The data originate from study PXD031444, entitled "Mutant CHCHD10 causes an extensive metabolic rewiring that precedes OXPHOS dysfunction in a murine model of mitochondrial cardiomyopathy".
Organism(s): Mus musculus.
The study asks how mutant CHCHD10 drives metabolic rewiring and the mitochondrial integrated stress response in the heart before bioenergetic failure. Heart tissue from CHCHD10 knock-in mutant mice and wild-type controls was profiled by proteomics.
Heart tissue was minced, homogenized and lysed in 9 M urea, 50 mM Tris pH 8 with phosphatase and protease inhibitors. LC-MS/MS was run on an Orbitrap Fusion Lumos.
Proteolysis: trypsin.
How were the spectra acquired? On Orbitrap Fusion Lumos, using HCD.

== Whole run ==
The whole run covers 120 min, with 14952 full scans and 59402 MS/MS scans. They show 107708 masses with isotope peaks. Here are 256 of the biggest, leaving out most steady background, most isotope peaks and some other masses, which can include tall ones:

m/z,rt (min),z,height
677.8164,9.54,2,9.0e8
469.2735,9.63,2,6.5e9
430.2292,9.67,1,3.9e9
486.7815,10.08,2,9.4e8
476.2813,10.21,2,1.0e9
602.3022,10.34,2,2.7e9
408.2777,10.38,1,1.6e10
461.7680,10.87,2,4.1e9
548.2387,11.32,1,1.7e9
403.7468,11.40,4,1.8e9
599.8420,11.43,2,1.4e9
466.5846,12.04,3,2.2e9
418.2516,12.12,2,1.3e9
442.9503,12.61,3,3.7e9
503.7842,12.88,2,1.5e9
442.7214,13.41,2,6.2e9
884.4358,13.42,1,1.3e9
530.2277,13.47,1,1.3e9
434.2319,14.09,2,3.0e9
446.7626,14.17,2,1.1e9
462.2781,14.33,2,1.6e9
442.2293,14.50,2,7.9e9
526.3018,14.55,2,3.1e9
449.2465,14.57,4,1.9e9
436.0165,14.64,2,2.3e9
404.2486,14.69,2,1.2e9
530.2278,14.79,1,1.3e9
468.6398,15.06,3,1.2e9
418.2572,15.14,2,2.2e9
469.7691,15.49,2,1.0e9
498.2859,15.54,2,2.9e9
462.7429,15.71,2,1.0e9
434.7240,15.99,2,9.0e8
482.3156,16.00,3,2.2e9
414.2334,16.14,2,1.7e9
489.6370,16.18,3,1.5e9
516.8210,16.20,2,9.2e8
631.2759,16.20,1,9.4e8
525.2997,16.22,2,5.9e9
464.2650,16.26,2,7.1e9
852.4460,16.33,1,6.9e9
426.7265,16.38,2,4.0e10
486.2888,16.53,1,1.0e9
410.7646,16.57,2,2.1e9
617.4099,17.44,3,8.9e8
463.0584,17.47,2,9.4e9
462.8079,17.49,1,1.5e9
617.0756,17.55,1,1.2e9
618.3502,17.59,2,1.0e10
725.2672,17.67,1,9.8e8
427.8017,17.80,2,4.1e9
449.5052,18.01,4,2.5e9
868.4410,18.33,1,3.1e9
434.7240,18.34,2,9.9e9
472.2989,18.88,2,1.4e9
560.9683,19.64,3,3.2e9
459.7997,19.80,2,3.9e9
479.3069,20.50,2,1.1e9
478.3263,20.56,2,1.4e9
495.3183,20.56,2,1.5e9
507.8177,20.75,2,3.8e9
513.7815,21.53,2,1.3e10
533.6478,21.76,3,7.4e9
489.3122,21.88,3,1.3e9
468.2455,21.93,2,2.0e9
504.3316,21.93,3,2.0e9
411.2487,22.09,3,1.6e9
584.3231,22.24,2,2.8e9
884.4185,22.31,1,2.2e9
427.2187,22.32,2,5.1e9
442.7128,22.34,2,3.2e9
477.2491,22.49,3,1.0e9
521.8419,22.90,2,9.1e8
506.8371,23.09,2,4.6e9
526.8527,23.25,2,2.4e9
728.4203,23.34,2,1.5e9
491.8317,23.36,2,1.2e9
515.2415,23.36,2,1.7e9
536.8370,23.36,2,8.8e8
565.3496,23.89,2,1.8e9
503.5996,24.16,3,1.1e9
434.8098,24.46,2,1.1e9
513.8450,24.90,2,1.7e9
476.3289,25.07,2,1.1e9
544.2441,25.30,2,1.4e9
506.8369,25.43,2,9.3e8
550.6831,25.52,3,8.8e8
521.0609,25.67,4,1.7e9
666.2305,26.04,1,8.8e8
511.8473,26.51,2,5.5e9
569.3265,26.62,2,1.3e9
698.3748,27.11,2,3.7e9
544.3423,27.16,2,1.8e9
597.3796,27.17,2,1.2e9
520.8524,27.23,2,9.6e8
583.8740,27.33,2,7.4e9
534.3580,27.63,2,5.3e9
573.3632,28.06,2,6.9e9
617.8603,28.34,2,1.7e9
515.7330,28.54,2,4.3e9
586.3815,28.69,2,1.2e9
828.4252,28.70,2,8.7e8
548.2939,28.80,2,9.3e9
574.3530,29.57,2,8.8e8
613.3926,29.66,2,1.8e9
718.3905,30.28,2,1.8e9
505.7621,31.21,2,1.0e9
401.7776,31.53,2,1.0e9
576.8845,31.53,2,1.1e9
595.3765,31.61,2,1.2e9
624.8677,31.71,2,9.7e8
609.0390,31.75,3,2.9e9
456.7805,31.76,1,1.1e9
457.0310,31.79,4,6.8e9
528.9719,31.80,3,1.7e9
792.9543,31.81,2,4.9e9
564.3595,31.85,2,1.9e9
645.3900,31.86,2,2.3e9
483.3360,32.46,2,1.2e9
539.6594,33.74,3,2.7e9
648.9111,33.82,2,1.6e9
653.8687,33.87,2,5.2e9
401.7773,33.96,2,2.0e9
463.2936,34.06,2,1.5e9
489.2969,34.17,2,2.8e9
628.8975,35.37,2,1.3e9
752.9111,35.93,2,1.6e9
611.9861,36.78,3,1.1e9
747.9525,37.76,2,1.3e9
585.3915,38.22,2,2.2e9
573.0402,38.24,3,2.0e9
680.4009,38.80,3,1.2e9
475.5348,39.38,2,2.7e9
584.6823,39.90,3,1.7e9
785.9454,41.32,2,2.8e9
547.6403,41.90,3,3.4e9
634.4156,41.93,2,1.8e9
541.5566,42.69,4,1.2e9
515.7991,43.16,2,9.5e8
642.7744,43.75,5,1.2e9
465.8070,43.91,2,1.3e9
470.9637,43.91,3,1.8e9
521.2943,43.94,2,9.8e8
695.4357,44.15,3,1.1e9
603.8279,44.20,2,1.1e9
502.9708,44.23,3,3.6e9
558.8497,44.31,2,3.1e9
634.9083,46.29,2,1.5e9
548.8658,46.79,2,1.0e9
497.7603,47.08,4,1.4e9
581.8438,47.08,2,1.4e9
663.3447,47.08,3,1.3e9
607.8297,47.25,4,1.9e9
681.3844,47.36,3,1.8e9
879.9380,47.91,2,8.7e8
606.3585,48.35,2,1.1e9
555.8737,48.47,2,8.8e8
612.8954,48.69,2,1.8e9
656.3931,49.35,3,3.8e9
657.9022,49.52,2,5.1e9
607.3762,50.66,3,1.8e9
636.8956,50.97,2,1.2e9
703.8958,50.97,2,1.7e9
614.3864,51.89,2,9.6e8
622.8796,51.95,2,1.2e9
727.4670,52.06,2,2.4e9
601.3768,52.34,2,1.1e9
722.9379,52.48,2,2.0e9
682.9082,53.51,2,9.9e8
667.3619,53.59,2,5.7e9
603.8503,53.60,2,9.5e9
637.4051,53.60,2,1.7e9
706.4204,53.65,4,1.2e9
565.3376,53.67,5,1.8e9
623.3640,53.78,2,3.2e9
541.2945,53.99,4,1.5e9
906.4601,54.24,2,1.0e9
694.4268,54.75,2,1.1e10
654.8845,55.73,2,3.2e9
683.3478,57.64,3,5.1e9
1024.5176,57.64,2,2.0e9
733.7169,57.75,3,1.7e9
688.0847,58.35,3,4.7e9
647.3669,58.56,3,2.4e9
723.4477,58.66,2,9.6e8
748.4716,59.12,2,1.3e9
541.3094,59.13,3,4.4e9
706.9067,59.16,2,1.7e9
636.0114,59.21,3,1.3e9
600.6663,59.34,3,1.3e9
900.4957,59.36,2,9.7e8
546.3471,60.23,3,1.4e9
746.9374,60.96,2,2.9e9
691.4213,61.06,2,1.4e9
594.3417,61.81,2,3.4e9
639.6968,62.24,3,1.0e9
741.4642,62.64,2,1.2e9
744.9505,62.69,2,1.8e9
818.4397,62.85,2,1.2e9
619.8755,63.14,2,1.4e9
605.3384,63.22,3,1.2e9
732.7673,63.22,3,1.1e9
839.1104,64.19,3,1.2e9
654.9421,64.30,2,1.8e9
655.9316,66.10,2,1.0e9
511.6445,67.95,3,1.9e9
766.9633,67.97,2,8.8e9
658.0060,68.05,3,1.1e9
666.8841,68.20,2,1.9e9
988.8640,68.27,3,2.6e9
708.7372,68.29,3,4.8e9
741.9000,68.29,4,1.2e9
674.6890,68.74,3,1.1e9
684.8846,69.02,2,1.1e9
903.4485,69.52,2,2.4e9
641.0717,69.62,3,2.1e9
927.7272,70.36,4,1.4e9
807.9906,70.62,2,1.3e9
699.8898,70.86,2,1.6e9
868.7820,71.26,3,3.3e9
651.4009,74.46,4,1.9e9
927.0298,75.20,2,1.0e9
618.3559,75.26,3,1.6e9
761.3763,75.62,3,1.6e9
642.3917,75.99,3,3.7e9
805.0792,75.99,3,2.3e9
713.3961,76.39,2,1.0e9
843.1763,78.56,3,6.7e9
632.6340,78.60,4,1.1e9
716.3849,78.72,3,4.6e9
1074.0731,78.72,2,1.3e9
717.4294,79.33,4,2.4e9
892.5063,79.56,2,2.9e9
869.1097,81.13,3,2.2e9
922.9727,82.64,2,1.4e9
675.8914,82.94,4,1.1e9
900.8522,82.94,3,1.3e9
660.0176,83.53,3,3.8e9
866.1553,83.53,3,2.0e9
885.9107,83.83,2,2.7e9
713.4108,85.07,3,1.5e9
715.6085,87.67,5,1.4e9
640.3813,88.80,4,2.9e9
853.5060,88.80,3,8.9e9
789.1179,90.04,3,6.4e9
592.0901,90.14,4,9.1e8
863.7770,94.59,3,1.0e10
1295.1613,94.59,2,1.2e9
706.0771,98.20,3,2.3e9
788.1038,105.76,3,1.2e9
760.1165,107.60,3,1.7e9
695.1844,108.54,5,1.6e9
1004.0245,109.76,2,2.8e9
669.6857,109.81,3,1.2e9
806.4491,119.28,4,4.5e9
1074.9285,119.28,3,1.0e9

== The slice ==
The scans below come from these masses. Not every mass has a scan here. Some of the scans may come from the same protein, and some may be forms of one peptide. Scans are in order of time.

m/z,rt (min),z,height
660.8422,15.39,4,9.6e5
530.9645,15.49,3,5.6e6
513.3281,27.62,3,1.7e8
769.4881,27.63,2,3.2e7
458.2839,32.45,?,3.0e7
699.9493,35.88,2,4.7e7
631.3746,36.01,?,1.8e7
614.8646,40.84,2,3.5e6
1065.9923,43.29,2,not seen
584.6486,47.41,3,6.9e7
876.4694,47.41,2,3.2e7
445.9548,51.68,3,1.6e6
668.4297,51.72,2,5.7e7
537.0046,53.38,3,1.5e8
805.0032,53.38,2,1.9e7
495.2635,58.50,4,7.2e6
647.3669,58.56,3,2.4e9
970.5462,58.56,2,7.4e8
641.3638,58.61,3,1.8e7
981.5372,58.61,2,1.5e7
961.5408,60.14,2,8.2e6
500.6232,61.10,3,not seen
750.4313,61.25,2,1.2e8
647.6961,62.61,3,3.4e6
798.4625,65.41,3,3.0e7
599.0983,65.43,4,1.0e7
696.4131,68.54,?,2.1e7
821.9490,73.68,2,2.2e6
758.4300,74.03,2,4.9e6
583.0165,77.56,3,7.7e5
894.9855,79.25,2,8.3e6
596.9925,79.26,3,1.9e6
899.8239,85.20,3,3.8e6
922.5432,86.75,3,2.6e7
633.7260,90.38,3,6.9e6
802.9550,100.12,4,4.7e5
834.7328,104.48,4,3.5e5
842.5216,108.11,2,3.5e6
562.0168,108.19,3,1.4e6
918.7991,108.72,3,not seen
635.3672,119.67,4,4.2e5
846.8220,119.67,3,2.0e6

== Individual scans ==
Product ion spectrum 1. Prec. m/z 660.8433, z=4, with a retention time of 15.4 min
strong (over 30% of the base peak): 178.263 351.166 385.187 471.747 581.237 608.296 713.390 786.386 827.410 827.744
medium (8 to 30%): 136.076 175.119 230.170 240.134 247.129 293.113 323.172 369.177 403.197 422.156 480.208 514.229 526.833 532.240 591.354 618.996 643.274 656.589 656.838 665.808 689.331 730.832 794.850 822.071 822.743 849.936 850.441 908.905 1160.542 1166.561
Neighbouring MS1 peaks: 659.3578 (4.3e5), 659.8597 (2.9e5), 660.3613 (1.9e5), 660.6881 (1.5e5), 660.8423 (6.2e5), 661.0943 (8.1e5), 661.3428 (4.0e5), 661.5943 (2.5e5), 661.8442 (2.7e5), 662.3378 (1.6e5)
Call: (+304.21)-SK(+304.21)VEEEDTGDRPGASGAGNR (confidence 0.90)
From: EH domain binding protein 1-like 1 (Ehbp1l1, E9QP49)
Matched peaks: y13++ 608.296, y9+ 786.386, y10++ 471.747, b7++ 713.390, y9-NH3++ 385.187, y1+ 175.119, b19+++ 822.743, b11+++ 618.996, precursor-NH3++++ M+1 656.838, b10++ M+1 850.441, b4++ 526.833, precursor-NH3++++ 656.589, b10++ 849.936, y16++ 794.850, b5++ 591.354, y8+ 689.331, y18++ 908.905, y14++ 665.808

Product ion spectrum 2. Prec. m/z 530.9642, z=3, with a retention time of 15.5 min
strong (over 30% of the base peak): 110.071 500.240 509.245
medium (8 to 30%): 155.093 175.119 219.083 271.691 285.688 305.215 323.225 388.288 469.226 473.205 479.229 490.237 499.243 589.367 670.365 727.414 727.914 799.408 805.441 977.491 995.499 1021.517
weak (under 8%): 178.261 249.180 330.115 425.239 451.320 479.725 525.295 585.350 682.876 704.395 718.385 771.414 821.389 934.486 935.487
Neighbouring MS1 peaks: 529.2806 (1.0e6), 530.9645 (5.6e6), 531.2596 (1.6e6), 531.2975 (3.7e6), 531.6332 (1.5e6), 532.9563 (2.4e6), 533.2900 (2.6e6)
Call: HK(+304.21)SETDTSLIR (confidence 0.99)
From: T-complex protein 1 subunit zeta (Cct6a, P80317)
Matched peaks: immonium H 110.071, y9+ 1021.517, b2++ 285.688, y5+ 589.367, y1+ 175.119, cleaved tag 305.215, y10++ M+1 727.914, y7+ 805.441, y10++ 727.414, y8+ M+1 935.487, y6+ 704.395, y8+ 934.486

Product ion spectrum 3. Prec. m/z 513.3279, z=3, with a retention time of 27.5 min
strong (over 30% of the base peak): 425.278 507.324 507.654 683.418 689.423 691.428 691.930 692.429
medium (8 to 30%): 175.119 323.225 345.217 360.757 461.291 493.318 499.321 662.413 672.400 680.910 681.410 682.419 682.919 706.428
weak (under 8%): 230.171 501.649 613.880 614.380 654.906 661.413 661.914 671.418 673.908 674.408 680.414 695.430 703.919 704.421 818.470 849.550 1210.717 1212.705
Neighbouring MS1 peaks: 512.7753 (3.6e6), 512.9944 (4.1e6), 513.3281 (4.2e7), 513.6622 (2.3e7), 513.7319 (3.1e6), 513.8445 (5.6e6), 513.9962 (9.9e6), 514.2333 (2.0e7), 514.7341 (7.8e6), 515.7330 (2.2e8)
Call: (+304.21)-RLDELK(+304.21)R (confidence 0.85)
From: ATP synthase F(0) complex subunit e, mitochondrial (Atp5me, Q06185) (or a close relative)
Matched peaks: b3+ 689.423, precursor-NH3+++ 507.654, precursor-H2O+++ 507.324, y4++ 425.278, y1+ 175.119, b3++ 345.217, y3++ 360.757, b3-NH3+ 672.400, y4+ 849.550, b4+ 818.470, b3-H2O+ 671.418

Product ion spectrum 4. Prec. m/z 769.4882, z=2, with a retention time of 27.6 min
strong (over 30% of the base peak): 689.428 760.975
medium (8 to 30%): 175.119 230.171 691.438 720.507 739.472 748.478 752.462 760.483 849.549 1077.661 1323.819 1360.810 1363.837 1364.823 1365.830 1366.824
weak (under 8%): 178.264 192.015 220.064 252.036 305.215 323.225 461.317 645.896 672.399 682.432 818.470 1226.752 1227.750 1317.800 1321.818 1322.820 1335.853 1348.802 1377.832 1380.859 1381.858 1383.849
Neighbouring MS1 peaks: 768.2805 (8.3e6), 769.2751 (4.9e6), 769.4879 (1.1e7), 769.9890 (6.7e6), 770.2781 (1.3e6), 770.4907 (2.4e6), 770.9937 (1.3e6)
Same neutral mass as scan 3, at another charge and at about the same time. Recurring here: that scan's b3+, b4+, y1+ and y4+.
Call: (+304.21)-RLDELK(+304.21)R (confidence 0.95)
From: ATP synthase F(0) complex subunit e, mitochondrial (Atp5me, Q06185) (or a close relative)
Matched peaks: precursor-NH3++ 760.975, b3+ 689.428, y4+ 849.549, precursor-H2O++ 760.483, y1+ 175.119, y6+ 1077.661, y3+ 720.507, b1+ 461.317, b4+ 818.470, cleaved tag 305.215, b6++ 682.432, b3-NH3+ 672.399

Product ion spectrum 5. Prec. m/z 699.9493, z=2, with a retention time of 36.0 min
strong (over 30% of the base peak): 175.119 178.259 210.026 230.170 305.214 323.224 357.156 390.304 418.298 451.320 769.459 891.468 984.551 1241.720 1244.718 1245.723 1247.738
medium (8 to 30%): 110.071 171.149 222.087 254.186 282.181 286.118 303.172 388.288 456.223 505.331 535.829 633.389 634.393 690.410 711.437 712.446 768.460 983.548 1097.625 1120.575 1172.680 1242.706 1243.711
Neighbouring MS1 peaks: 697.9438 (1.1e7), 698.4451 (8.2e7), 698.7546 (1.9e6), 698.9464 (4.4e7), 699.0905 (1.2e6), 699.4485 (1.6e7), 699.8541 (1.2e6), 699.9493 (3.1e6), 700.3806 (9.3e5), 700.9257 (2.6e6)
Call: unassigned
Some peaks fit a peptide that may have been co-isolated: (+304.21)-ISQGPYK(+304.21) [z=2] - y1+ 451.320, b2+ 505.331, b3+ 633.389, b4+ 690.410, y3+ 711.437, y4+ 768.460, y6+ 983.548

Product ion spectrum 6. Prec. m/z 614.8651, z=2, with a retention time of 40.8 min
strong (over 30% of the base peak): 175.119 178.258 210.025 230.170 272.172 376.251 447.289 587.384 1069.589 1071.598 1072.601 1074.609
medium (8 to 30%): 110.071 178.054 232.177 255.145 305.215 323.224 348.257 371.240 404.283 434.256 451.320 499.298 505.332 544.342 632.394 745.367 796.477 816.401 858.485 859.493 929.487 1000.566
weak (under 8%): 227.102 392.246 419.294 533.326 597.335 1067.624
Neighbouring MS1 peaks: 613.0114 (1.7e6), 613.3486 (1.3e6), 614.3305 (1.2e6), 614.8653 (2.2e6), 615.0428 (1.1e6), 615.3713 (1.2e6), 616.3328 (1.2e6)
Call: (+304.21)-EVVPEVPR (confidence 0.99)
From: EH domain binding protein 1-like 1 (Ehbp1l1, E9QP49)
Matched peaks: y2+ 272.172, y1+ 175.119, y2-NH3+ 255.145, b3+ 632.394, cleaved tag 305.215, y3+ 371.240, a2+ 505.332, b1+ 434.256, b5+ 858.485, b2+ 533.326, y5+ 597.335

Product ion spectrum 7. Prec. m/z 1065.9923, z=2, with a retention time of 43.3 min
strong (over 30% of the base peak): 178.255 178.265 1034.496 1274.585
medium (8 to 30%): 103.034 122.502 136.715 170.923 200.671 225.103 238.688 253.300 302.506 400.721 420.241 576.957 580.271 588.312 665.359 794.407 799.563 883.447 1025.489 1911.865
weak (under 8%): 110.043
Call: (+304.21)-DC(+57.02)LTPM(+15.99)GMTSENVAER (confidence 0.60); or (+304.21)-DC(+57.02)LTPMGM(+15.99)TSENVAER (confidence 0.30)
Localization is not certain.
From: 3-ketoacyl-CoA thiolase A, peroxisomal (Acaa1a, Q921H8)
Matched peaks (first sequence): b4+ 794.407, y5+ 588.312, b2+ 580.271, b1+ 420.241, a3+ 665.359

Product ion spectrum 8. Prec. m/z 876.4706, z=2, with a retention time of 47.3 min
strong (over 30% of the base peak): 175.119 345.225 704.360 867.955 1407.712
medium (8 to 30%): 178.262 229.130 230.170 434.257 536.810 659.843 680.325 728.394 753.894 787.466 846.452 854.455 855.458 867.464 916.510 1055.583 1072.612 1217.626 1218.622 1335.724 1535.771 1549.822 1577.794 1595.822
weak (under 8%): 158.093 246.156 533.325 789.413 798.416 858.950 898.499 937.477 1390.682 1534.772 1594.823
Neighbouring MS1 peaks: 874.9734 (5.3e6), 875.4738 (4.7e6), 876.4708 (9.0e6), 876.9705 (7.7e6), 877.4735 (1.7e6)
Call: (+304.21)-EMDRETLIDVAR (confidence 0.99)
From: T-complex protein 1 subunit zeta (Cct6a, P80317)
Matched peaks: y3+ 345.225, y1+ 175.119, precursor-NH3++ 867.955, b9+ 1407.712, b9++ 704.360, precursor-H2O++ 867.464, y9++ 536.810, b3+ 680.325, y11++ 659.843, y8+ 916.510, y9-NH3+ 1055.583, y7+ 787.466, y9+ 1072.612, b1+ 434.257, y2-NH3+ 229.130, b10++ 753.894, b11++ 789.413, b9-NH3+ 1390.682, y1-NH3+ 158.093, y2+ 246.156, y8-H2O+ 898.499

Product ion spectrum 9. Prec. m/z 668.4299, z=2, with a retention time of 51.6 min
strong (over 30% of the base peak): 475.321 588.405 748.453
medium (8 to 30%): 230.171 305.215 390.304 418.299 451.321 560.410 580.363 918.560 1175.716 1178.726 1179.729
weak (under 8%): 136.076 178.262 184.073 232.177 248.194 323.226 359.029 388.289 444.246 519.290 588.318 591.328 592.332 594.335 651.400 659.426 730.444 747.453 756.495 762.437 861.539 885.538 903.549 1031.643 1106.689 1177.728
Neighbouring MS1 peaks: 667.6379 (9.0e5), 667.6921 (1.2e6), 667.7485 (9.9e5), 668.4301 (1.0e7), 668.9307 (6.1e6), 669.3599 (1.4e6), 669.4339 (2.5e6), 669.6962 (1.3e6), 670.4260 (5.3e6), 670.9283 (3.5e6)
Call: (+304.21)-LGIPAEK(+304.21) (confidence 0.99)
From: 3-ketoacyl-CoA thiolase A, peroxisomal (Acaa1a, Q921H8) (or a close relative)
Matched peaks: y4+ 748.453, b3+ 588.405, b2+ 475.321, a3+ 560.410, b1+ 418.299, y1+ 451.321, y6+ 918.560, cleaved tag 305.215, y2+ 580.363, a1+ 390.304, b6+ 885.538, b5+ 756.495, y5+ 861.539, y3+ 651.400, y4-H2O+ 730.444, precursor-H2O++ 659.426

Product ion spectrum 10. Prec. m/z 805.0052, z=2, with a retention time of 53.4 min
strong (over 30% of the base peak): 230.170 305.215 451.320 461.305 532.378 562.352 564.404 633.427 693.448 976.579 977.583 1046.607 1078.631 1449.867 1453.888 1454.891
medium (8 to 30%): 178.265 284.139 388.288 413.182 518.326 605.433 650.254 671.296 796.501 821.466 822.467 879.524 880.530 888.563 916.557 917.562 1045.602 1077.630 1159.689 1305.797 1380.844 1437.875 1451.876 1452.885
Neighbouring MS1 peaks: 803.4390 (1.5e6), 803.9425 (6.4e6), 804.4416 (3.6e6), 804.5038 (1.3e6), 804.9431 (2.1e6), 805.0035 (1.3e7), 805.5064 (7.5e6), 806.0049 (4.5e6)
Call: VK(+304.21)TPWELK(+304.21) (confidence 0.99)
From: ATP synthase F(0) complex subunit 8 (Mtatp8, P03930)
Matched peaks: y1+ 451.320, y5+ 976.579, b2+ 532.378, b3+ 633.427, y2+ 564.404, cleaved tag 305.215, y3+ 693.448, b6+ 1045.602, y6+ 1077.630, PWE internal 413.182, b5+ 916.557, a3+ 605.433, a5+ 888.563, y4+ 879.524

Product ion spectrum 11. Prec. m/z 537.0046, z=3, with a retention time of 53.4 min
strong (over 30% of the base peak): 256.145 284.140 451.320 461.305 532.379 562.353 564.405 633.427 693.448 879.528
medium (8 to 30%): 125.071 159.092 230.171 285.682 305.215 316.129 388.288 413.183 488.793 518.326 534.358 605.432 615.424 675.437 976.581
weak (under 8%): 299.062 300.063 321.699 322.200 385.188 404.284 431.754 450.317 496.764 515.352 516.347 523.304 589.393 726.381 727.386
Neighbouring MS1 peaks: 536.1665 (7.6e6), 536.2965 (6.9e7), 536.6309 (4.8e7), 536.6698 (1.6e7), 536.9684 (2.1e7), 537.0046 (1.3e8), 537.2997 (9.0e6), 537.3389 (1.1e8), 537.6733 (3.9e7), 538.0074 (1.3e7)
The same neutral mass as scan 10, at another charge and at about the same time. Recurring here: scan 10's b2+, b3+, y1+, y2+, y3+, y4+ and y5+.
Call: VK(+304.21)TPWELK(+304.21) (confidence 0.99)
From: ATP synthase F(0) complex subunit 8 (Mtatp8, P03930)
Matched peaks: y1+ 451.320, y2+ 564.405, y3+ 693.448, b2+ 532.379, PW internal 284.140, b3+ 633.427, PW-CO internal 256.145, y4+ 879.528, PWE internal 413.183, cleaved tag 305.215, y3-H2O+ 675.437, y5++ 488.793, immonium W 159.092, K(+304.21)T internal 534.358, y5+ 976.581, a3+ 605.432, WE internal 316.129, K(+304.21)T-H2O internal 516.347, y4-NH3++ 431.754, b6++ 523.304, b2-NH3+ 515.352, TPW internal 385.188

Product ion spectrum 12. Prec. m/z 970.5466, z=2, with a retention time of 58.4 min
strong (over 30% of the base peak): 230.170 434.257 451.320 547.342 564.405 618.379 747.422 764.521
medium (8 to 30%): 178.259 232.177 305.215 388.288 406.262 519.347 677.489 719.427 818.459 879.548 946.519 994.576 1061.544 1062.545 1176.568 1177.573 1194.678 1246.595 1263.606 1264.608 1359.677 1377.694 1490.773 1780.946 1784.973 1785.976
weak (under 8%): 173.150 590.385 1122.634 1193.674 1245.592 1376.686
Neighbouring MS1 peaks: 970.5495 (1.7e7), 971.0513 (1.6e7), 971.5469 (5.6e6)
Call: (+304.21)-ELAEAQDDSILK(+304.21) (confidence 0.99)
From: ATP synthase F(0) complex subunit e, mitochondrial (Atp5me, Q06185)
Matched peaks: b1+ 434.257, y1+ 451.320, b4+ 747.422, y2+ 564.405, b2+ 547.342, b3+ 618.379, y4+ 764.521, cleaved tag 305.215, b5+ 818.459, b8+ M+1 1177.573, b9+ M+1 1264.608, a1+ 406.262, b8+ 1176.568, b9+ 1263.606, y5+ 879.548, b7+ M+1 1062.545, b7+ 1061.544, b6+ 946.519, a2+ 519.347, b10+ M+1 1377.694, y6+ 994.576, b9-H2O+ M+1 1246.595, y3+ 677.489, a4+ 719.427, b9-H2O+ 1245.592, b10+ 1376.686, y7+ 1122.634, a3+ 590.385, y8+ 1193.674

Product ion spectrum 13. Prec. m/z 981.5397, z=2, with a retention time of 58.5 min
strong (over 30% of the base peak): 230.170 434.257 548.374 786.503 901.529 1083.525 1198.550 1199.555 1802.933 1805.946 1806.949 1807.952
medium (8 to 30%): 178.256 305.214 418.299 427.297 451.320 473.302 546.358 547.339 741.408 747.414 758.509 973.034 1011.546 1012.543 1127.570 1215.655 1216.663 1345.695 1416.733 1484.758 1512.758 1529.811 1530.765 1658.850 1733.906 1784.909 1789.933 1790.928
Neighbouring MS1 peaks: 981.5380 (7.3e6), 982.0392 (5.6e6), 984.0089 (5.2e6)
Against scan 12, the neutral mass is about 21.99 Da heavier. Shared peaks include that scan's b1+, b2+, b4+ and y1+. Shifted by that mass: that scan's b8+ to 1198.550, y5+ to 901.529, y8+ to 1215.655.
Call: (+304.21)-ELAEAQDDSILK(+304.21) + a sodium ion in place of a proton (+21.982 Da) (site open) (confidence 0.90)
From: ATP synthase F(0) complex subunit e, mitochondrial (Atp5me, Q06185)
Matched peaks: b8+ M+1 1199.555, b8+ 1198.550, y5+ 901.529, b1+ 434.257, y1+ 451.320, y8+ M+1 1216.663, y8+ 1215.655, cleaved tag 305.214, precursor-NH3++ 973.034, b2+ 547.339, b4+ 747.414

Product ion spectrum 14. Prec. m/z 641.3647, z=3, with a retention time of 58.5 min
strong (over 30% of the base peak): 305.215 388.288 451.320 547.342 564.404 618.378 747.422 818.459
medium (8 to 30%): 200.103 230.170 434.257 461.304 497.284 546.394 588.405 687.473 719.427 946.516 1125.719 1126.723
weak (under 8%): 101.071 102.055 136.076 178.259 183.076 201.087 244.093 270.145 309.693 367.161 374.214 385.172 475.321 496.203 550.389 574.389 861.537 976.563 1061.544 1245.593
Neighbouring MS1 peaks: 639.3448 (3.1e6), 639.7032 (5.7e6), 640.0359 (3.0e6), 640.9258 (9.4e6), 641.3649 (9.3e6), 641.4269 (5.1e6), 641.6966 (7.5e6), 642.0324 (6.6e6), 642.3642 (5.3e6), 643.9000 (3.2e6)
Relative to scan 12, this peptide measures about 18.01 Da lighter. Shared peaks include that scan's b2+, b3+, b4+, b5+, b6+, b7+, y1+ and y2+. Shifted by that mass: that scan's b9+ to 1245.593, y5+ to 861.537, y6+ to 976.563.
Call: (+304.21)-ELAEAQDD(-18.01)SILK(+304.21) (confidence 0.55); or (+304.21)-ELAEAQDDS(-18.01)ILK(+304.21) (confidence 0.35)
Localization is not certain.
From: ATP synthase F(0) complex subunit e, mitochondrial (Atp5me, Q06185)
Matched peaks (first sequence): b4+ 747.422, y2+ 564.404, y1+ 451.320, b3+ 618.378, b2+ 547.342, b5+ 818.459, cleaved tag 305.215, b1+ 434.257, b6+ 946.516, AQ internal 200.103, y2-H2O+ 546.394, a4+ 719.427, y6+ 976.563, immonium E 102.055, y5+ 861.537, AE internal 201.087, immonium Q 101.071, b9+ 1245.593, QD internal 244.093, AE-H2O internal 183.076, b7+ 1061.544

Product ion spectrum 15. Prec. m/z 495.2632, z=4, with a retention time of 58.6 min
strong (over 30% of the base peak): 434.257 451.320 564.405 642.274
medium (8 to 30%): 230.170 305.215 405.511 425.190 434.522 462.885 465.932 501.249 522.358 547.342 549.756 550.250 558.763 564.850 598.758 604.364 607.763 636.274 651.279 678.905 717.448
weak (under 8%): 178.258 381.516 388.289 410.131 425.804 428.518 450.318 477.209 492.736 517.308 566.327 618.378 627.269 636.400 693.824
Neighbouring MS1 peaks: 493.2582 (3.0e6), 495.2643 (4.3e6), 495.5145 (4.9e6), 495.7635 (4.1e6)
Call: (+304.21)-ELAEAQDDSILK(+304.21) with a calcium ion in place of two protons (+37.947 Da) (unlocalised) (confidence 0.40)
From: ATP synthase F(0) complex subunit e, mitochondrial (Atp5me, Q06185), if the peptide is right
Matched peaks: y1+ 451.320, y2+ 564.405, b1+ 434.257, b2+ 547.342, cleaved tag 305.215, b3+ 618.378

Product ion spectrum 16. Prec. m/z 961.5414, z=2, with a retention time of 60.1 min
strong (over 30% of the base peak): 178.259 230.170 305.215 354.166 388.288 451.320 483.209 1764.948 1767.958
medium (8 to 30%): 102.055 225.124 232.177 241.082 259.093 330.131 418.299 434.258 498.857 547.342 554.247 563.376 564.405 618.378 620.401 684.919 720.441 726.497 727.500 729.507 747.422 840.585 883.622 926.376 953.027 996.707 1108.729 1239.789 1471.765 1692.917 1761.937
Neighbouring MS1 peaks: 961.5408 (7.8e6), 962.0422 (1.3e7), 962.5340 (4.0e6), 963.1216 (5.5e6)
Call: (+304.21)-ELAEAQDD(-18.01)SILK(+304.21) (confidence 0.35); or (+304.21)-ELAEAQD(-18.01)DSILK(+304.21) (confidence 0.30); or (+304.21)-ELAEAQDDS(-18.01)ILK(+304.21) (confidence 0.20)
Localization is not certain.
From: ATP synthase F(0) complex subunit e, mitochondrial (Atp5me, Q06185)
Matched peaks (first sequence): y1+ 451.320, cleaved tag 305.215, b1+ 434.258, b4+ 747.422, b11+ 1471.765, y2+ 564.405, b3+ 618.378, precursor-NH3++ 953.027, b2+ 547.342, immonium E 102.055

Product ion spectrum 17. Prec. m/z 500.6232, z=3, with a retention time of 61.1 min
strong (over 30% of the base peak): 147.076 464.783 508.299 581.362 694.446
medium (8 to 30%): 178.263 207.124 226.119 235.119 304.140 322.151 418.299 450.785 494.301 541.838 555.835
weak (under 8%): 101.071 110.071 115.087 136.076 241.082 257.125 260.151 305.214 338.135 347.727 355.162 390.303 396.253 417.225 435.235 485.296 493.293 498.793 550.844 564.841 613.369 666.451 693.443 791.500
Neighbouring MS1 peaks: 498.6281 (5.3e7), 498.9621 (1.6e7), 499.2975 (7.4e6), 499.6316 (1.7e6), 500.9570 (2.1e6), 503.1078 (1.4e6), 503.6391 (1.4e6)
Call: (+304.21)-IYLPHSLPQQ (confidence 0.99)
From: ATP synthase F(0) complex subunit 8 (Mtatp8, P03930)
Matched peaks: b3+ 694.446, b6++ 508.299, b5++ 464.783, b2+ 581.362, y1+ 147.076, b7-H2O++ 555.835, b1+ 418.299, PH internal 235.119, PQ internal 226.119, PH-CO internal 207.124, PHS-H2O internal 304.140, PHS internal 322.151, immonium Y 136.076, b7++ 564.841, y3-NH3+ 355.162, immonium H 110.071, immonium Q 101.071, b4+ 791.500, a3+ 666.451, LPHS internal 435.235, a1+ 390.303, y2-H2O+ 257.125, cleaved tag 305.214, b8++ 613.369

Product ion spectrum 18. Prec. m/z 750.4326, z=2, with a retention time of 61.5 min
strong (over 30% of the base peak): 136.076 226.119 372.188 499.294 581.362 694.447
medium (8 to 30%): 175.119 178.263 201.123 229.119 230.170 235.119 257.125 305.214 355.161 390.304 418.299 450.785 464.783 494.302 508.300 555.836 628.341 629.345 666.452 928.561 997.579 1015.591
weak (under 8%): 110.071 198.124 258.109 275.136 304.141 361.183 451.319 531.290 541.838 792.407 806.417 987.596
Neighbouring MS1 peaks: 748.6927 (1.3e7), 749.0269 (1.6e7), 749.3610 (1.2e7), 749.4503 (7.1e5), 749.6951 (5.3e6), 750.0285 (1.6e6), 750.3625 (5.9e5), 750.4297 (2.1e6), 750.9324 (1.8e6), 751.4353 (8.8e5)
Same neutral mass as scan 17, at another charge and at about the same time. Recurring here: that scan's b1+, b2+, b3+, b5++ and b6++.
Call: (+304.21)-IYLPHSLPQQ (confidence 0.99)
From: ATP synthase F(0) complex subunit 8 (Mtatp8, P03930)
Matched peaks: b3+ 694.447, PQ internal 226.119, b2+ 581.362, y3+ 372.188, immonium Y 136.076, b6-H2O++ 499.294, SL internal 201.123, b1+ 418.299, b5++ 464.783, b6++ 508.300, y3-NH3+ 355.161, PH internal 235.119, b6+ 1015.591, b7-H2O++ 555.836, a1+ 390.304, b5+ 928.561, b6-H2O+ 997.579, a3+ 666.452, y2-H2O+ 257.125, cleaved tag 305.214, y2-NH3+ 258.109, PQ-CO internal 198.124, a6+ 987.596, immonium H 110.071, y7+ 806.417, y2+ 275.136

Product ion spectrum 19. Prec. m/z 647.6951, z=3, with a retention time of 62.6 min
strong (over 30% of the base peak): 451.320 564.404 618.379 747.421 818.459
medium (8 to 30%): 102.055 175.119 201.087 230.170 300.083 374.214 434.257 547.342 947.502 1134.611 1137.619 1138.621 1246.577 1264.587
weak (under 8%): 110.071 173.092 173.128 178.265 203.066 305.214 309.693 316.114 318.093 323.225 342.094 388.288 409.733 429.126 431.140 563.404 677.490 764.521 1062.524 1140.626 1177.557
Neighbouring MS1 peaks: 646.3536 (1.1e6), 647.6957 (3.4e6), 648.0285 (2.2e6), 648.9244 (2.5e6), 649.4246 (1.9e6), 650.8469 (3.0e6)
Compared with scan 12, the neutral mass is about 0.98 Da heavier. Shared peaks include scan 12's b2+, b3+, b4+, b5+, y1+, y2+, y3+ and y4+. Moved by the same mass: scan 12's b6+ to 947.502, b7+ to 1062.524, b8+ to 1177.557, b9+ to 1264.587.
Call: (+304.21)-ELAEAQ(+0.98)DDSILK(+304.21) (confidence 0.99)
From: ATP synthase F(0) complex subunit e, mitochondrial (Atp5me, Q06185)
Matched peaks: y2+ 564.404, y1+ 451.320, b4+ 747.421, b3+ 618.379, b5+ 818.459, b9-H2O+ 1246.577, b2+ 547.342, b6+ 947.502, AE internal 201.087, b1+ 434.257, immonium E 102.055, b9+ 1264.587, DDS-H2O internal 300.083, cleaved tag 305.214, y3+ 677.490, b7+ 1062.524, b8+ 1177.557, AQ(+0.98)D internal 316.114, AQ(+0.98)DD internal 431.140, y4+ 764.521, DDS internal 318.093, DS internal 203.066, AE-CO internal 173.092

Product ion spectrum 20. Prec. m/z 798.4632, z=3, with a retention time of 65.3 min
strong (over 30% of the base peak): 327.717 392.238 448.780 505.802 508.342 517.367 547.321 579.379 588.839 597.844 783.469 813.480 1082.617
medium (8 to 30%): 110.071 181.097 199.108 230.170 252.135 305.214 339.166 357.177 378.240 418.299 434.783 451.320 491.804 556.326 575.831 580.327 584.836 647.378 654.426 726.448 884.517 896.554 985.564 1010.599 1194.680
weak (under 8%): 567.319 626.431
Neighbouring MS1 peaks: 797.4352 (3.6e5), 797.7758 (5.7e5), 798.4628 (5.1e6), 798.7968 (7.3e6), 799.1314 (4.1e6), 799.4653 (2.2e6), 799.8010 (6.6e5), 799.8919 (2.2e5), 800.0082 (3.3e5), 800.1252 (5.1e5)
Call: (+304.21)-IVHELNTTVPTASFAGK(+304.21) (confidence 0.99)
From: Protein MIX23 (Mix23, Q8R3Q6)
Matched peaks: b4++ 392.238, y2+ 508.342, b6++ 505.802, y8+ 1082.617, y3+ 579.379, b2+ 517.367, b3++ 327.717, b5++ 448.780, b8-H2O++ 597.844, b7-H2O++ 547.321, b4+ 783.469, y5+ 813.480, b3+ 654.426, b1+ 418.299, y4+ 726.448, y1+ 451.320, y6+ 884.517, b5+ 896.554, immonium H 110.071, b7++ 556.326, PT-H2O internal 181.097, cleaved tag 305.214, b9-H2O++ 647.378, ELN-H2O internal 339.166, b6+ 1010.599, ELN internal 357.177, b8-H2O+ 1194.680, PT internal 199.108, y7+ 985.564, a3+ 626.431

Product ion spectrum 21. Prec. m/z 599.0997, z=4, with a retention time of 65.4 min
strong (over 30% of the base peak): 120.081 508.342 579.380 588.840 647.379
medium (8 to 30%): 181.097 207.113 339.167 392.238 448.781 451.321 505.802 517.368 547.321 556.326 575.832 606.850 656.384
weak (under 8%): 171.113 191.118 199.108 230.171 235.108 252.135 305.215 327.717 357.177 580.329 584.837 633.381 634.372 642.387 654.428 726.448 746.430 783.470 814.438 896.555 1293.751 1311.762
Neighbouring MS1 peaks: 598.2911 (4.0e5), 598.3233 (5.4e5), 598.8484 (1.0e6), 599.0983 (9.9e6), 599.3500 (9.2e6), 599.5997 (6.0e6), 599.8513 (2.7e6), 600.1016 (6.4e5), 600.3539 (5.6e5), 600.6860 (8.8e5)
The same neutral mass as scan 20, at another charge and at about the same time. Recurring here: that scan's b5+, b5++, b6++, b7++, y1+, y2+, y3+ and y4+.
Call: (+304.21)-IVHELNTTVPTASFAGK(+304.21) (confidence 0.99)
From: Protein MIX23 (Mix23, Q8R3Q6)
Matched peaks: y2+ 508.342, immonium F 120.081, y3+ 579.380, b9-H2O++ 647.379, ELN-H2O internal 339.167, b6++ 505.802, y1+ 451.321, b4++ 392.238, b9++ 656.384, b7++ 556.326, b7-H2O++ 547.321, b5++ 448.781, b8++ 606.850, PT-H2O internal 181.097, SF-CO internal 207.113, b2+ 517.368, PT internal 199.108, y4+ 726.448, b3++ 327.717, b4+ 783.470, ELN internal 357.177, b3+ 654.428, PT-CO internal 171.113, b9+ 1311.762, b5+ 896.555, b9-H2O+ 1293.751, b11-H2O++ 746.430, SF internal 235.108, cleaved tag 305.215

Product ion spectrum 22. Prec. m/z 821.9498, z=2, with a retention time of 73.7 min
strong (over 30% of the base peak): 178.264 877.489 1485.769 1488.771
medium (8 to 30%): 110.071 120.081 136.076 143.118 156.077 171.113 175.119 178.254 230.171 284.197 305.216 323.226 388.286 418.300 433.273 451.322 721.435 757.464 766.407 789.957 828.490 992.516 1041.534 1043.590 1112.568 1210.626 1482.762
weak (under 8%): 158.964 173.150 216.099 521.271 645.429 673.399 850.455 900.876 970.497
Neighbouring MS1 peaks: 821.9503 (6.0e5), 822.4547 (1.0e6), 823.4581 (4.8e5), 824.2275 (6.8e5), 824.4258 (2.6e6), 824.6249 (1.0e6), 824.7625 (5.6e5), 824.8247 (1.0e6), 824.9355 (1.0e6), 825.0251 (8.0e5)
Call: (+304.21)-QAFDGFAALGVSR (confidence 0.99)
From: EH domain binding protein 1-like 1 (Ehbp1l1, E9QP49)
Matched peaks: y9+ 877.489, y1+ 175.119, b1+ 433.273, immonium F 120.081, y12+ 1210.626, cleaved tag 305.216, b4+ 766.407, y10+ 992.516, b8+ 1112.568, b7+ 1041.534, y7+ 673.399, b6+ 970.497

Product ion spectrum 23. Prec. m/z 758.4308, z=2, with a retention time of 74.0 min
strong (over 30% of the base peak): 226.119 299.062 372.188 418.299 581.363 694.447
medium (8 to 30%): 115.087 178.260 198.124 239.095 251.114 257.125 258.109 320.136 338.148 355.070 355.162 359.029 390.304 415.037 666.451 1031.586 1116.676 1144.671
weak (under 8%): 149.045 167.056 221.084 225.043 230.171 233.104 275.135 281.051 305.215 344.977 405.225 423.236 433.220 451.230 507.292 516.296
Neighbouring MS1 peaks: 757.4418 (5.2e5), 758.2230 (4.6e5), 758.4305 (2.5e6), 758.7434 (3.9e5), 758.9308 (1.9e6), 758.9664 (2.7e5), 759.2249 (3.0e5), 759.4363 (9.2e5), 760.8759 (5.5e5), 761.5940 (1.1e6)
Against scan 18, the neutral mass is about 16.00 Da heavier. Shared peaks include scan 18's b1+, b2+, b3+, y2+ and y3+. Moved by the same mass, divided by the ion's charge: scan 18's b6+ to 1031.586, b6++ to 516.296.
Call: (+304.21)-IYLPH(+15.99)SLPQQ (confidence 0.50); or (+304.21)-IYLP(+15.99)HSLPQQ (confidence 0.25)
Localization is not certain.
From: ATP synthase F(0) complex subunit 8 (Mtatp8, P03930), if the peptide is right
Matched peaks (first sequence): b3+ 694.447, PQ internal 226.119, b2+ 581.363, y3+ 372.188, b1+ 418.299, y3-NH3+ 355.162, a7+ 1116.676, b7+ 1144.671, b6+ 1031.586, PQ-CO internal 198.124, a1+ 390.304, y2-NH3+ 258.109, a3+ 666.451, PH(+15.99)S-H2O internal 320.136, PH(+15.99)S internal 338.148, y2-H2O+ 257.125, PH(+15.99) internal 251.114, cleaved tag 305.215, LPH(+15.99)S internal 451.230, b6++ 516.296, b6-H2O++ 507.292, y2+ 275.135

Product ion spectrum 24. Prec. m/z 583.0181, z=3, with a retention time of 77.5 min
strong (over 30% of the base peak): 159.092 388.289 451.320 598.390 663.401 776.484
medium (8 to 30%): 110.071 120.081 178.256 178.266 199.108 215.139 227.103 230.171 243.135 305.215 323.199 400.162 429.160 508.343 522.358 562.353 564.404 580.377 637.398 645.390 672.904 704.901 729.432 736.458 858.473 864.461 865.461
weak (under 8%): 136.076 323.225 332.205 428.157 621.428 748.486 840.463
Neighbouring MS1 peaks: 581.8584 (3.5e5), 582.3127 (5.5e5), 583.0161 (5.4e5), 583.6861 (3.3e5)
Call: K(+304.21)ETLLEMFK(+304.21) (confidence 0.95)
From: Threonine--tRNA ligase 1, cytoplasmic (Tars1, Q9D0R2)
Matched peaks: y1+ 451.320, y2+ 598.390, b3+ 663.401, b4+ 776.484, immonium F 120.081, cleaved tag 305.215, y3+ 729.432, b3-H2O+ 645.390, b2+ 562.353, LE internal 243.135, y4+ 858.473, TL internal 215.139, y2-H2O+ 580.377, b3-H2O++ 323.199, y4-H2O+ 840.463, a4+ 748.486, b3++ 332.205

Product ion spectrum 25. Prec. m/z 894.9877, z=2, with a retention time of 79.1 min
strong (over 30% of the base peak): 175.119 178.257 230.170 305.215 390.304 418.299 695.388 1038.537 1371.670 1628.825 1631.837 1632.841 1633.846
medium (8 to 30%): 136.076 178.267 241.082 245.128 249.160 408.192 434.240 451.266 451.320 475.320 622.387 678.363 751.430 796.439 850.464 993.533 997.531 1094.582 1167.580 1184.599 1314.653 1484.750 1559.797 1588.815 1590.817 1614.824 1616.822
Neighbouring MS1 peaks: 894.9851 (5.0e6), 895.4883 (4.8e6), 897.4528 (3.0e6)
Call: (+304.21)-LGFEGGQTPFYIR (confidence 0.99)
From: Large ribosomal subunit protein uL15m (Mrpl15, Q9CPR5)
Matched peaks: y9+ 1038.537, y12+ 1371.670, y1+ 175.119, b1+ 418.299, y5+ 695.388, cleaved tag 305.215, a1+ 390.304, PFY internal 408.192, b7+ 993.533, b2+ 475.320, y5-NH3+ 678.363, y10+ 1167.580, PF internal 245.128, b8+ 1094.582, y11+ 1314.653, b3+ 622.387, immonium Y 136.076, b4+ 751.430, y3+ 451.266, y3-NH3+ 434.240, b11-NH3+ 1484.750, y6+ 796.439

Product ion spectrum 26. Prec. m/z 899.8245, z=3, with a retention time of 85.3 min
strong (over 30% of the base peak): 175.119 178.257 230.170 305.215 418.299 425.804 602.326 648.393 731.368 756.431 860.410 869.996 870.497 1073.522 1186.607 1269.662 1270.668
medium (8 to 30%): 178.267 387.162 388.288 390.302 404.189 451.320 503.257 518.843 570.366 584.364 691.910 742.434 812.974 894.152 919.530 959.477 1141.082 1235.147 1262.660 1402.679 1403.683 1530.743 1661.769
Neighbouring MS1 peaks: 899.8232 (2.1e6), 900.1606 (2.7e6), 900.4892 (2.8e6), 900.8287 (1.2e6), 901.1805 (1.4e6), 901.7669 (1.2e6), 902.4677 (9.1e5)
Call: (+304.21)-LK(+304.21)WMQSELNVEEVVNDR (confidence 0.99)
From: Protein MIX23 (Mix23, Q8R3Q6)
Matched peaks: y1+ 175.119, y7+ 860.410, b7++ 756.431, y9+ 1073.522, b9++ M+1 870.497, cleaved tag 305.215, b1+ 418.299, y6+ 731.368, b5++ 648.393, y5+ 602.326, b9++ 869.996, y10+ 1186.607, b2++ 425.804, b3++ 518.843, b4++ 584.364, y12+ M+1 1403.683, y4+ 503.257, y12+ 1402.679, y8+ 959.477, b8++ 812.974, y14+ 1661.769, b6++ 691.910, a1+ 390.302, y3+ 404.189, y13+ 1530.743, b10++ 919.530, y3-NH3+ 387.162, precursor-NH3+++ 894.152

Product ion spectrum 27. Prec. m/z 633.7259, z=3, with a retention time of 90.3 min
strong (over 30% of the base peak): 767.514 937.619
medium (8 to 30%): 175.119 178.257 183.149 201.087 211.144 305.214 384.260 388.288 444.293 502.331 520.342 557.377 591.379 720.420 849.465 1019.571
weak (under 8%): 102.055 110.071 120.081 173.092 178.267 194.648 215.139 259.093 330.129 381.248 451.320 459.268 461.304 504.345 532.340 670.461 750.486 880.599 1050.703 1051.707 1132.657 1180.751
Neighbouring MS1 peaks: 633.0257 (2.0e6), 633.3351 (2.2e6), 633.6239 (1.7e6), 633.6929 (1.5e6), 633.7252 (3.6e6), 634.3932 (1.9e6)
Call: SK(+304.21)AEELGLPILGVLR (confidence 0.99)
From: 3-ketoacyl-CoA thiolase A, peroxisomal (Acaa1a, Q921H8) (or a close relative)
Matched peaks: y7+ 767.514, y9+ 937.619, y5+ 557.377, b2+ 520.342, LP-CO internal 183.149, b3+ 591.379, AE internal 201.087, y4+ 444.293, b5+ 849.465, b4+ 720.420, cleaved tag 305.214, b2-H2O+ 502.331, LP internal 211.144, y1+ 175.119, y7++ 384.260, b7+ 1019.571, y10+ M+1 1051.707, immonium E 102.055, y6+ 670.461, AEE internal 330.129, y10+ 1050.703, y8+ 880.599, EE internal 259.093, K(+304.21)A internal 504.345, LGLP internal 381.248, b8+ 1132.657, AE-CO internal 173.092, y7-NH3+ 750.486

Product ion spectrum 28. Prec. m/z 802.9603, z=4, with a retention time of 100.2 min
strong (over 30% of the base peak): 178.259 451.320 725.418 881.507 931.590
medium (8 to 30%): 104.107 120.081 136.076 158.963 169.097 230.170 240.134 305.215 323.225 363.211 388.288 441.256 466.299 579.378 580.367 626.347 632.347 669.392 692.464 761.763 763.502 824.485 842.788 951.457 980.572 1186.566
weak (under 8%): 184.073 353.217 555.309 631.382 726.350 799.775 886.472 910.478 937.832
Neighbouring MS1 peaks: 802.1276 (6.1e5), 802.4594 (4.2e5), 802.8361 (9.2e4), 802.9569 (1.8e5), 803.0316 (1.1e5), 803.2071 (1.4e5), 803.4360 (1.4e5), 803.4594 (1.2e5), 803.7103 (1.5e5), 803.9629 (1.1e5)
Call: (+304.21)-SYAVVGVPPDVM(+15.99)GIGPAYAIPAALQK(+304.21) (confidence 0.90)
From: 3-ketoacyl-CoA thiolase A, peroxisomal (Acaa1a, Q921H8) (or a close relative)
Matched peaks: y1+ 451.320, b6+ 881.507, y6+ 931.590, b4+ 725.418, b7+ 980.572, y2+ 579.378, b3+ 626.347, immonium Y 136.076, PAA internal 240.134, y3+ 692.464, PA internal 169.097, b5+ 824.485, cleaved tag 305.215, y6++ 466.299, y4+ 763.502, y9-NH3++ 631.382, VGVP internal 353.217, b2+ 555.309

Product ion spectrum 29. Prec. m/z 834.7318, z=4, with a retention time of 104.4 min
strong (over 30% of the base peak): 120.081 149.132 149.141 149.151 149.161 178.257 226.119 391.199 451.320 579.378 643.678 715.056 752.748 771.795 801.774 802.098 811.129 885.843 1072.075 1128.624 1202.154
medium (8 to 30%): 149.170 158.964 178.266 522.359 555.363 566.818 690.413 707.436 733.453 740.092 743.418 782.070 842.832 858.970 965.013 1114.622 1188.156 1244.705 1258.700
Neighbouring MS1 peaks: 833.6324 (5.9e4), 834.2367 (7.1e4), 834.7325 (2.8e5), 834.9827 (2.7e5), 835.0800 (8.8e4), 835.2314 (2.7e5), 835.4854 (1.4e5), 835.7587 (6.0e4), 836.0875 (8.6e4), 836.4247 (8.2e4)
Call: (+304.21)-RLPEVQGVFDRDPDTLLFLLQQK(+304.21) (confidence 0.90)
From: Nuclear receptor-binding factor 2 (Nrbf2, Q8VCQ3)
Matched peaks: b17+++ 752.748, immonium F 120.081, b18+++ 801.774, y1+ 451.320, b17++ 1128.624, b18++ 1202.154, b16+++ 715.056, b16++ 1072.075, y2+ 579.378, b14+++ 643.678, b12++ 858.970, b14++ 965.013, b19++ 1258.700, y3-NH3+ 690.413, y3+ 707.436

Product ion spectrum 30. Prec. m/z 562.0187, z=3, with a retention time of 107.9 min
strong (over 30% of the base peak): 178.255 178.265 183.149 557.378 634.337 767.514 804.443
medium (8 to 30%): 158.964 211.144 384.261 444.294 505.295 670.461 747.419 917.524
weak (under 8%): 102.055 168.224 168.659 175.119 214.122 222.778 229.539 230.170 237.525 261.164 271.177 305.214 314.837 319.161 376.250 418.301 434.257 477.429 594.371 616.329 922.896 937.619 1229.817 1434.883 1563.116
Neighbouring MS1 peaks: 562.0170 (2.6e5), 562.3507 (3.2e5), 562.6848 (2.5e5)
Against scan 27, this peptide measures about 215.12 Da lighter. The peaks in common include that scan's y1+, y4+, y5+, y6+, y7+, y7++ and y9+. Moved by the same mass: that scan's b3+ to 376.250 (b1+ here), b4+ to 505.295 (b2+ here), b5+ to 634.337 (b3+ here), b7+ to 804.443 (b5+ here), b8+ to 917.524 (b6+ here).
Call: (+304.21)-AEELGLPILGVLR (confidence 0.99)
From: 3-ketoacyl-CoA thiolase A, peroxisomal (Acaa1a, Q921H8) (or a close relative)
Matched peaks: y7+ 767.514, b5+ 804.443, y5+ 557.378, b3+ 634.337, LP-CO internal 183.149, y4+ 444.294, b6+ 917.524, y6+ 670.461, y7++ 384.261, b2+ 505.295, LP internal 211.144, b4+ 747.419, y9+ 937.619, b1+ 376.250, y1+ 175.119, y2-NH3+ 271.177, b3-H2O+ 616.329, cleaved tag 305.214, immonium E 102.055

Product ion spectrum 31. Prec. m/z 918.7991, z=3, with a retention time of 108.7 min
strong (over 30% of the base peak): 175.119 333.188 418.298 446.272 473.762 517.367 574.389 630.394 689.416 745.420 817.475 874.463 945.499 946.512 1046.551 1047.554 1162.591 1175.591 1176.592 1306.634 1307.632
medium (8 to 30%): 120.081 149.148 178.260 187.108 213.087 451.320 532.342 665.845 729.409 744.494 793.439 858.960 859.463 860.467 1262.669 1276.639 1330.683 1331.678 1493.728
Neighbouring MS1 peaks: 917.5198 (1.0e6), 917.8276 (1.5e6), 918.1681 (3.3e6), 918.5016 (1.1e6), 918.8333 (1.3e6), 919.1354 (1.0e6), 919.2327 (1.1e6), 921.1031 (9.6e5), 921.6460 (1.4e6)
Call: (+304.21)-LVGDQETDVSVMETAEDAILGTR selected as M+1 (confidence 0.99)
From: EH domain binding protein 1-like 1 (Ehbp1l1, E9QP49)
Matched peaks: b4+ 689.416, b2+ 517.367, b1+ 418.298, b6+ 946.512, b5+ 817.475, y6+ 630.394, y10+ M+1 1047.554, b8+ 1162.591, y12+ M+1 1307.632, y3+ 333.188, y12+ 1306.634, y1+ 175.119, y11+ M+1 1176.592, y4+ 446.272, y10+ 1046.551, y9+ 945.499, y7+ 745.420, y8+ 874.463, b3+ 574.389, y11+ 1175.591, b10-H2O+ M+1 1331.678, b10-H2O+ 1330.683, VS internal 187.108

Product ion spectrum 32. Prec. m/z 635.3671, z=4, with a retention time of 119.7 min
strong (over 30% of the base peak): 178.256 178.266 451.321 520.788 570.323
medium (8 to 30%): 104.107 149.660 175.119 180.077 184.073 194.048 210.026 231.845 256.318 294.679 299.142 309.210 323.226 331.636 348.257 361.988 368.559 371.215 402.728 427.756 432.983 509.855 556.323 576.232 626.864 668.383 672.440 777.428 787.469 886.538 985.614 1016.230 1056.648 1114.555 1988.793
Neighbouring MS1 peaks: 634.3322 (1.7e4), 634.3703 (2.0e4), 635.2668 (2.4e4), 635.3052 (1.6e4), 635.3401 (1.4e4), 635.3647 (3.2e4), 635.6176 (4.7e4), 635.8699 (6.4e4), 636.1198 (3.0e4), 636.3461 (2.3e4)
Call: (+304.21)-VHAELADVLTEAVVDSILAIR (confidence 0.99)
From: T-complex protein 1 subunit zeta (Cct6a, P80317)
Matched peaks: b7++ 520.788, b8++ 570.323, y8+ 886.538, y7+ 787.469, y6+ 672.440, b10-H2O++ 668.383, b9++ 626.864, y9+ 985.614, y1+ 175.119, b12++ 777.428, b4++ 371.215, y10+ 1056.648, b5++ 427.756

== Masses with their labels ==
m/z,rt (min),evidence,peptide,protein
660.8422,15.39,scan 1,(+304.21)-SK(+304.21)VEEEDTGDRPGASGAGNR,Ehbp1l1
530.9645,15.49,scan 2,HK(+304.21)SETDTSLIR,Cct6a
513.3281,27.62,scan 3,(+304.21)-RLDELK(+304.21)R,Atp5me (or a close relative)
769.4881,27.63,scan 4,(+304.21)-RLDELK(+304.21)R,Atp5me (or a close relative)
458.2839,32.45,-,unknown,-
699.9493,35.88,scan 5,unknown,-
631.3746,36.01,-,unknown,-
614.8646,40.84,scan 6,(+304.21)-EVVPEVPR,Ehbp1l1
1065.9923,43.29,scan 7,(+304.21)-DC(+57.02)LTPM(+15.99)GMTSENVAER (site uncertain),Acaa1a
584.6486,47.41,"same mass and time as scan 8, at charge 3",(+304.21)-EMDRETLIDVAR,Cct6a
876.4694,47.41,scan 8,(+304.21)-EMDRETLIDVAR,Cct6a
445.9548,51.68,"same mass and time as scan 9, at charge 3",(+304.21)-LGIPAEK(+304.21),Acaa1a (or a close relative)
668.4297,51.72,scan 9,(+304.21)-LGIPAEK(+304.21),Acaa1a (or a close relative)
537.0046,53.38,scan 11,VK(+304.21)TPWELK(+304.21),Mtatp8
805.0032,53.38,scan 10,VK(+304.21)TPWELK(+304.21),Mtatp8
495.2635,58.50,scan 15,(+304.21)-ELAEAQDDSILK(+304.21) with a calcium ion in place of two protons (+37.947 Da); the site is not settled (only a guess),"Atp5me, if the peptide is right"
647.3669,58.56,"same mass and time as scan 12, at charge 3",(+304.21)-ELAEAQDDSILK(+304.21),Atp5me
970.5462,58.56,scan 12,(+304.21)-ELAEAQDDSILK(+304.21),Atp5me
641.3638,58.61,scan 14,(+304.21)-ELAEAQDD(-18.01)SILK(+304.21) (site uncertain),Atp5me
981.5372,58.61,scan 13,"(+304.21)-ELAEAQDDSILK(+304.21) and a sodium ion in place of a proton (+21.982 Da), position not fixed by the fragments",Atp5me
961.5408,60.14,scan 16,(+304.21)-ELAEAQDD(-18.01)SILK(+304.21) (site uncertain),Atp5me
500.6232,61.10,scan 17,(+304.21)-IYLPHSLPQQ,Mtatp8
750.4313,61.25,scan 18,(+304.21)-IYLPHSLPQQ,Mtatp8
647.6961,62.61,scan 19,(+304.21)-ELAEAQ(+0.98)DDSILK(+304.21),Atp5me
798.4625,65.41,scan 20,(+304.21)-IVHELNTTVPTASFAGK(+304.21),Mix23
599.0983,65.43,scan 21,(+304.21)-IVHELNTTVPTASFAGK(+304.21),Mix23
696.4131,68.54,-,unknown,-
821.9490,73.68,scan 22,(+304.21)-QAFDGFAALGVSR,Ehbp1l1
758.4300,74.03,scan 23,(+304.21)-IYLPH(+15.99)SLPQQ (uncertain),"Mtatp8, if the peptide is right"
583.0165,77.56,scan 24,K(+304.21)ETLLEMFK(+304.21),Tars1
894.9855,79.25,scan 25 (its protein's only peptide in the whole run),(+304.21)-LGFEGGQTPFYIR,Mrpl15 (rests on one peptide)
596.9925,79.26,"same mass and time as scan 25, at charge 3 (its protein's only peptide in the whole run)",(+304.21)-LGFEGGQTPFYIR,Mrpl15 (rests on one peptide)
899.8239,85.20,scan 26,(+304.21)-LK(+304.21)WMQSELNVEEVVNDR,Mix23
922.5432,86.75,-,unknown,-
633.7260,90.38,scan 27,SK(+304.21)AEELGLPILGVLR,Acaa1a (or a close relative)
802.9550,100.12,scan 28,(+304.21)-SYAVVGVPPDVM(+15.99)GIGPAYAIPAALQK(+304.21),Acaa1a (or a close relative)
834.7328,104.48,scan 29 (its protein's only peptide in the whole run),(+304.21)-RLPEVQGVFDRDPDTLLFLLQQK(+304.21),Nrbf2 (rests on one peptide)
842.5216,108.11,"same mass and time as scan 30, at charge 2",(+304.21)-AEELGLPILGVLR,Acaa1a (or a close relative)
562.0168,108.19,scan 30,(+304.21)-AEELGLPILGVLR,Acaa1a (or a close relative)
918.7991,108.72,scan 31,(+304.21)-LVGDQETDVSVMETAEDAILGTR selected as M+1,Ehbp1l1
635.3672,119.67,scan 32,(+304.21)-VHAELADVLTEAVVDSILAIR,Cct6a
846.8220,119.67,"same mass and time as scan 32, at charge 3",(+304.21)-VHAELADVLTEAVVDSILAIR,Cct6a

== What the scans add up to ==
- Scans 1, 6, 22 and 31: 4 peptides of EH domain binding protein 1-like 1 (Ehbp1l1, E9QP49). These scans cover residues 376-395, 769-791, 1096-1103 and 1273-1285 of its 1718 residues.
- Scans 2, 8 and 32: 3 peptides of T-complex protein 1 subunit zeta (Cct6a, P80317). These scans cover residues 142-153, 160-180 and 198-208 of its 531 residues.
- Scans 3, 4, 12, 13, 14, 16 and 19: 2 peptides of ATP synthase F(0) complex subunit e, mitochondrial (Atp5me, Q06185). These scans cover residues 50-56 and 60-71 of its 71 residues. 1 of the peptides could also come from a close relative. Scan 15 may belong here too.
- Scans 7, 9, 27, 28 and 30: 5 peptides of 3-ketoacyl-CoA thiolase A, peroxisomal (Acaa1a, Q921H8). These scans cover residues 176-191, 291-331 and 359-365 of its 424 residues. 4 of the peptides could also come from a close relative.
- Scans 10, 11, 17 and 18: 2 peptides of ATP synthase F(0) complex subunit 8 (Mtatp8, P03930). These scans cover residues 47-54 and 58-67 of its 67 residues. Scan 23 may belong here too.
- Scans 20, 21 and 26: 2 peptides of Protein MIX23 (Mix23, Q8R3Q6). These scans cover residues 30-46 and 109-125 of its 144 residues.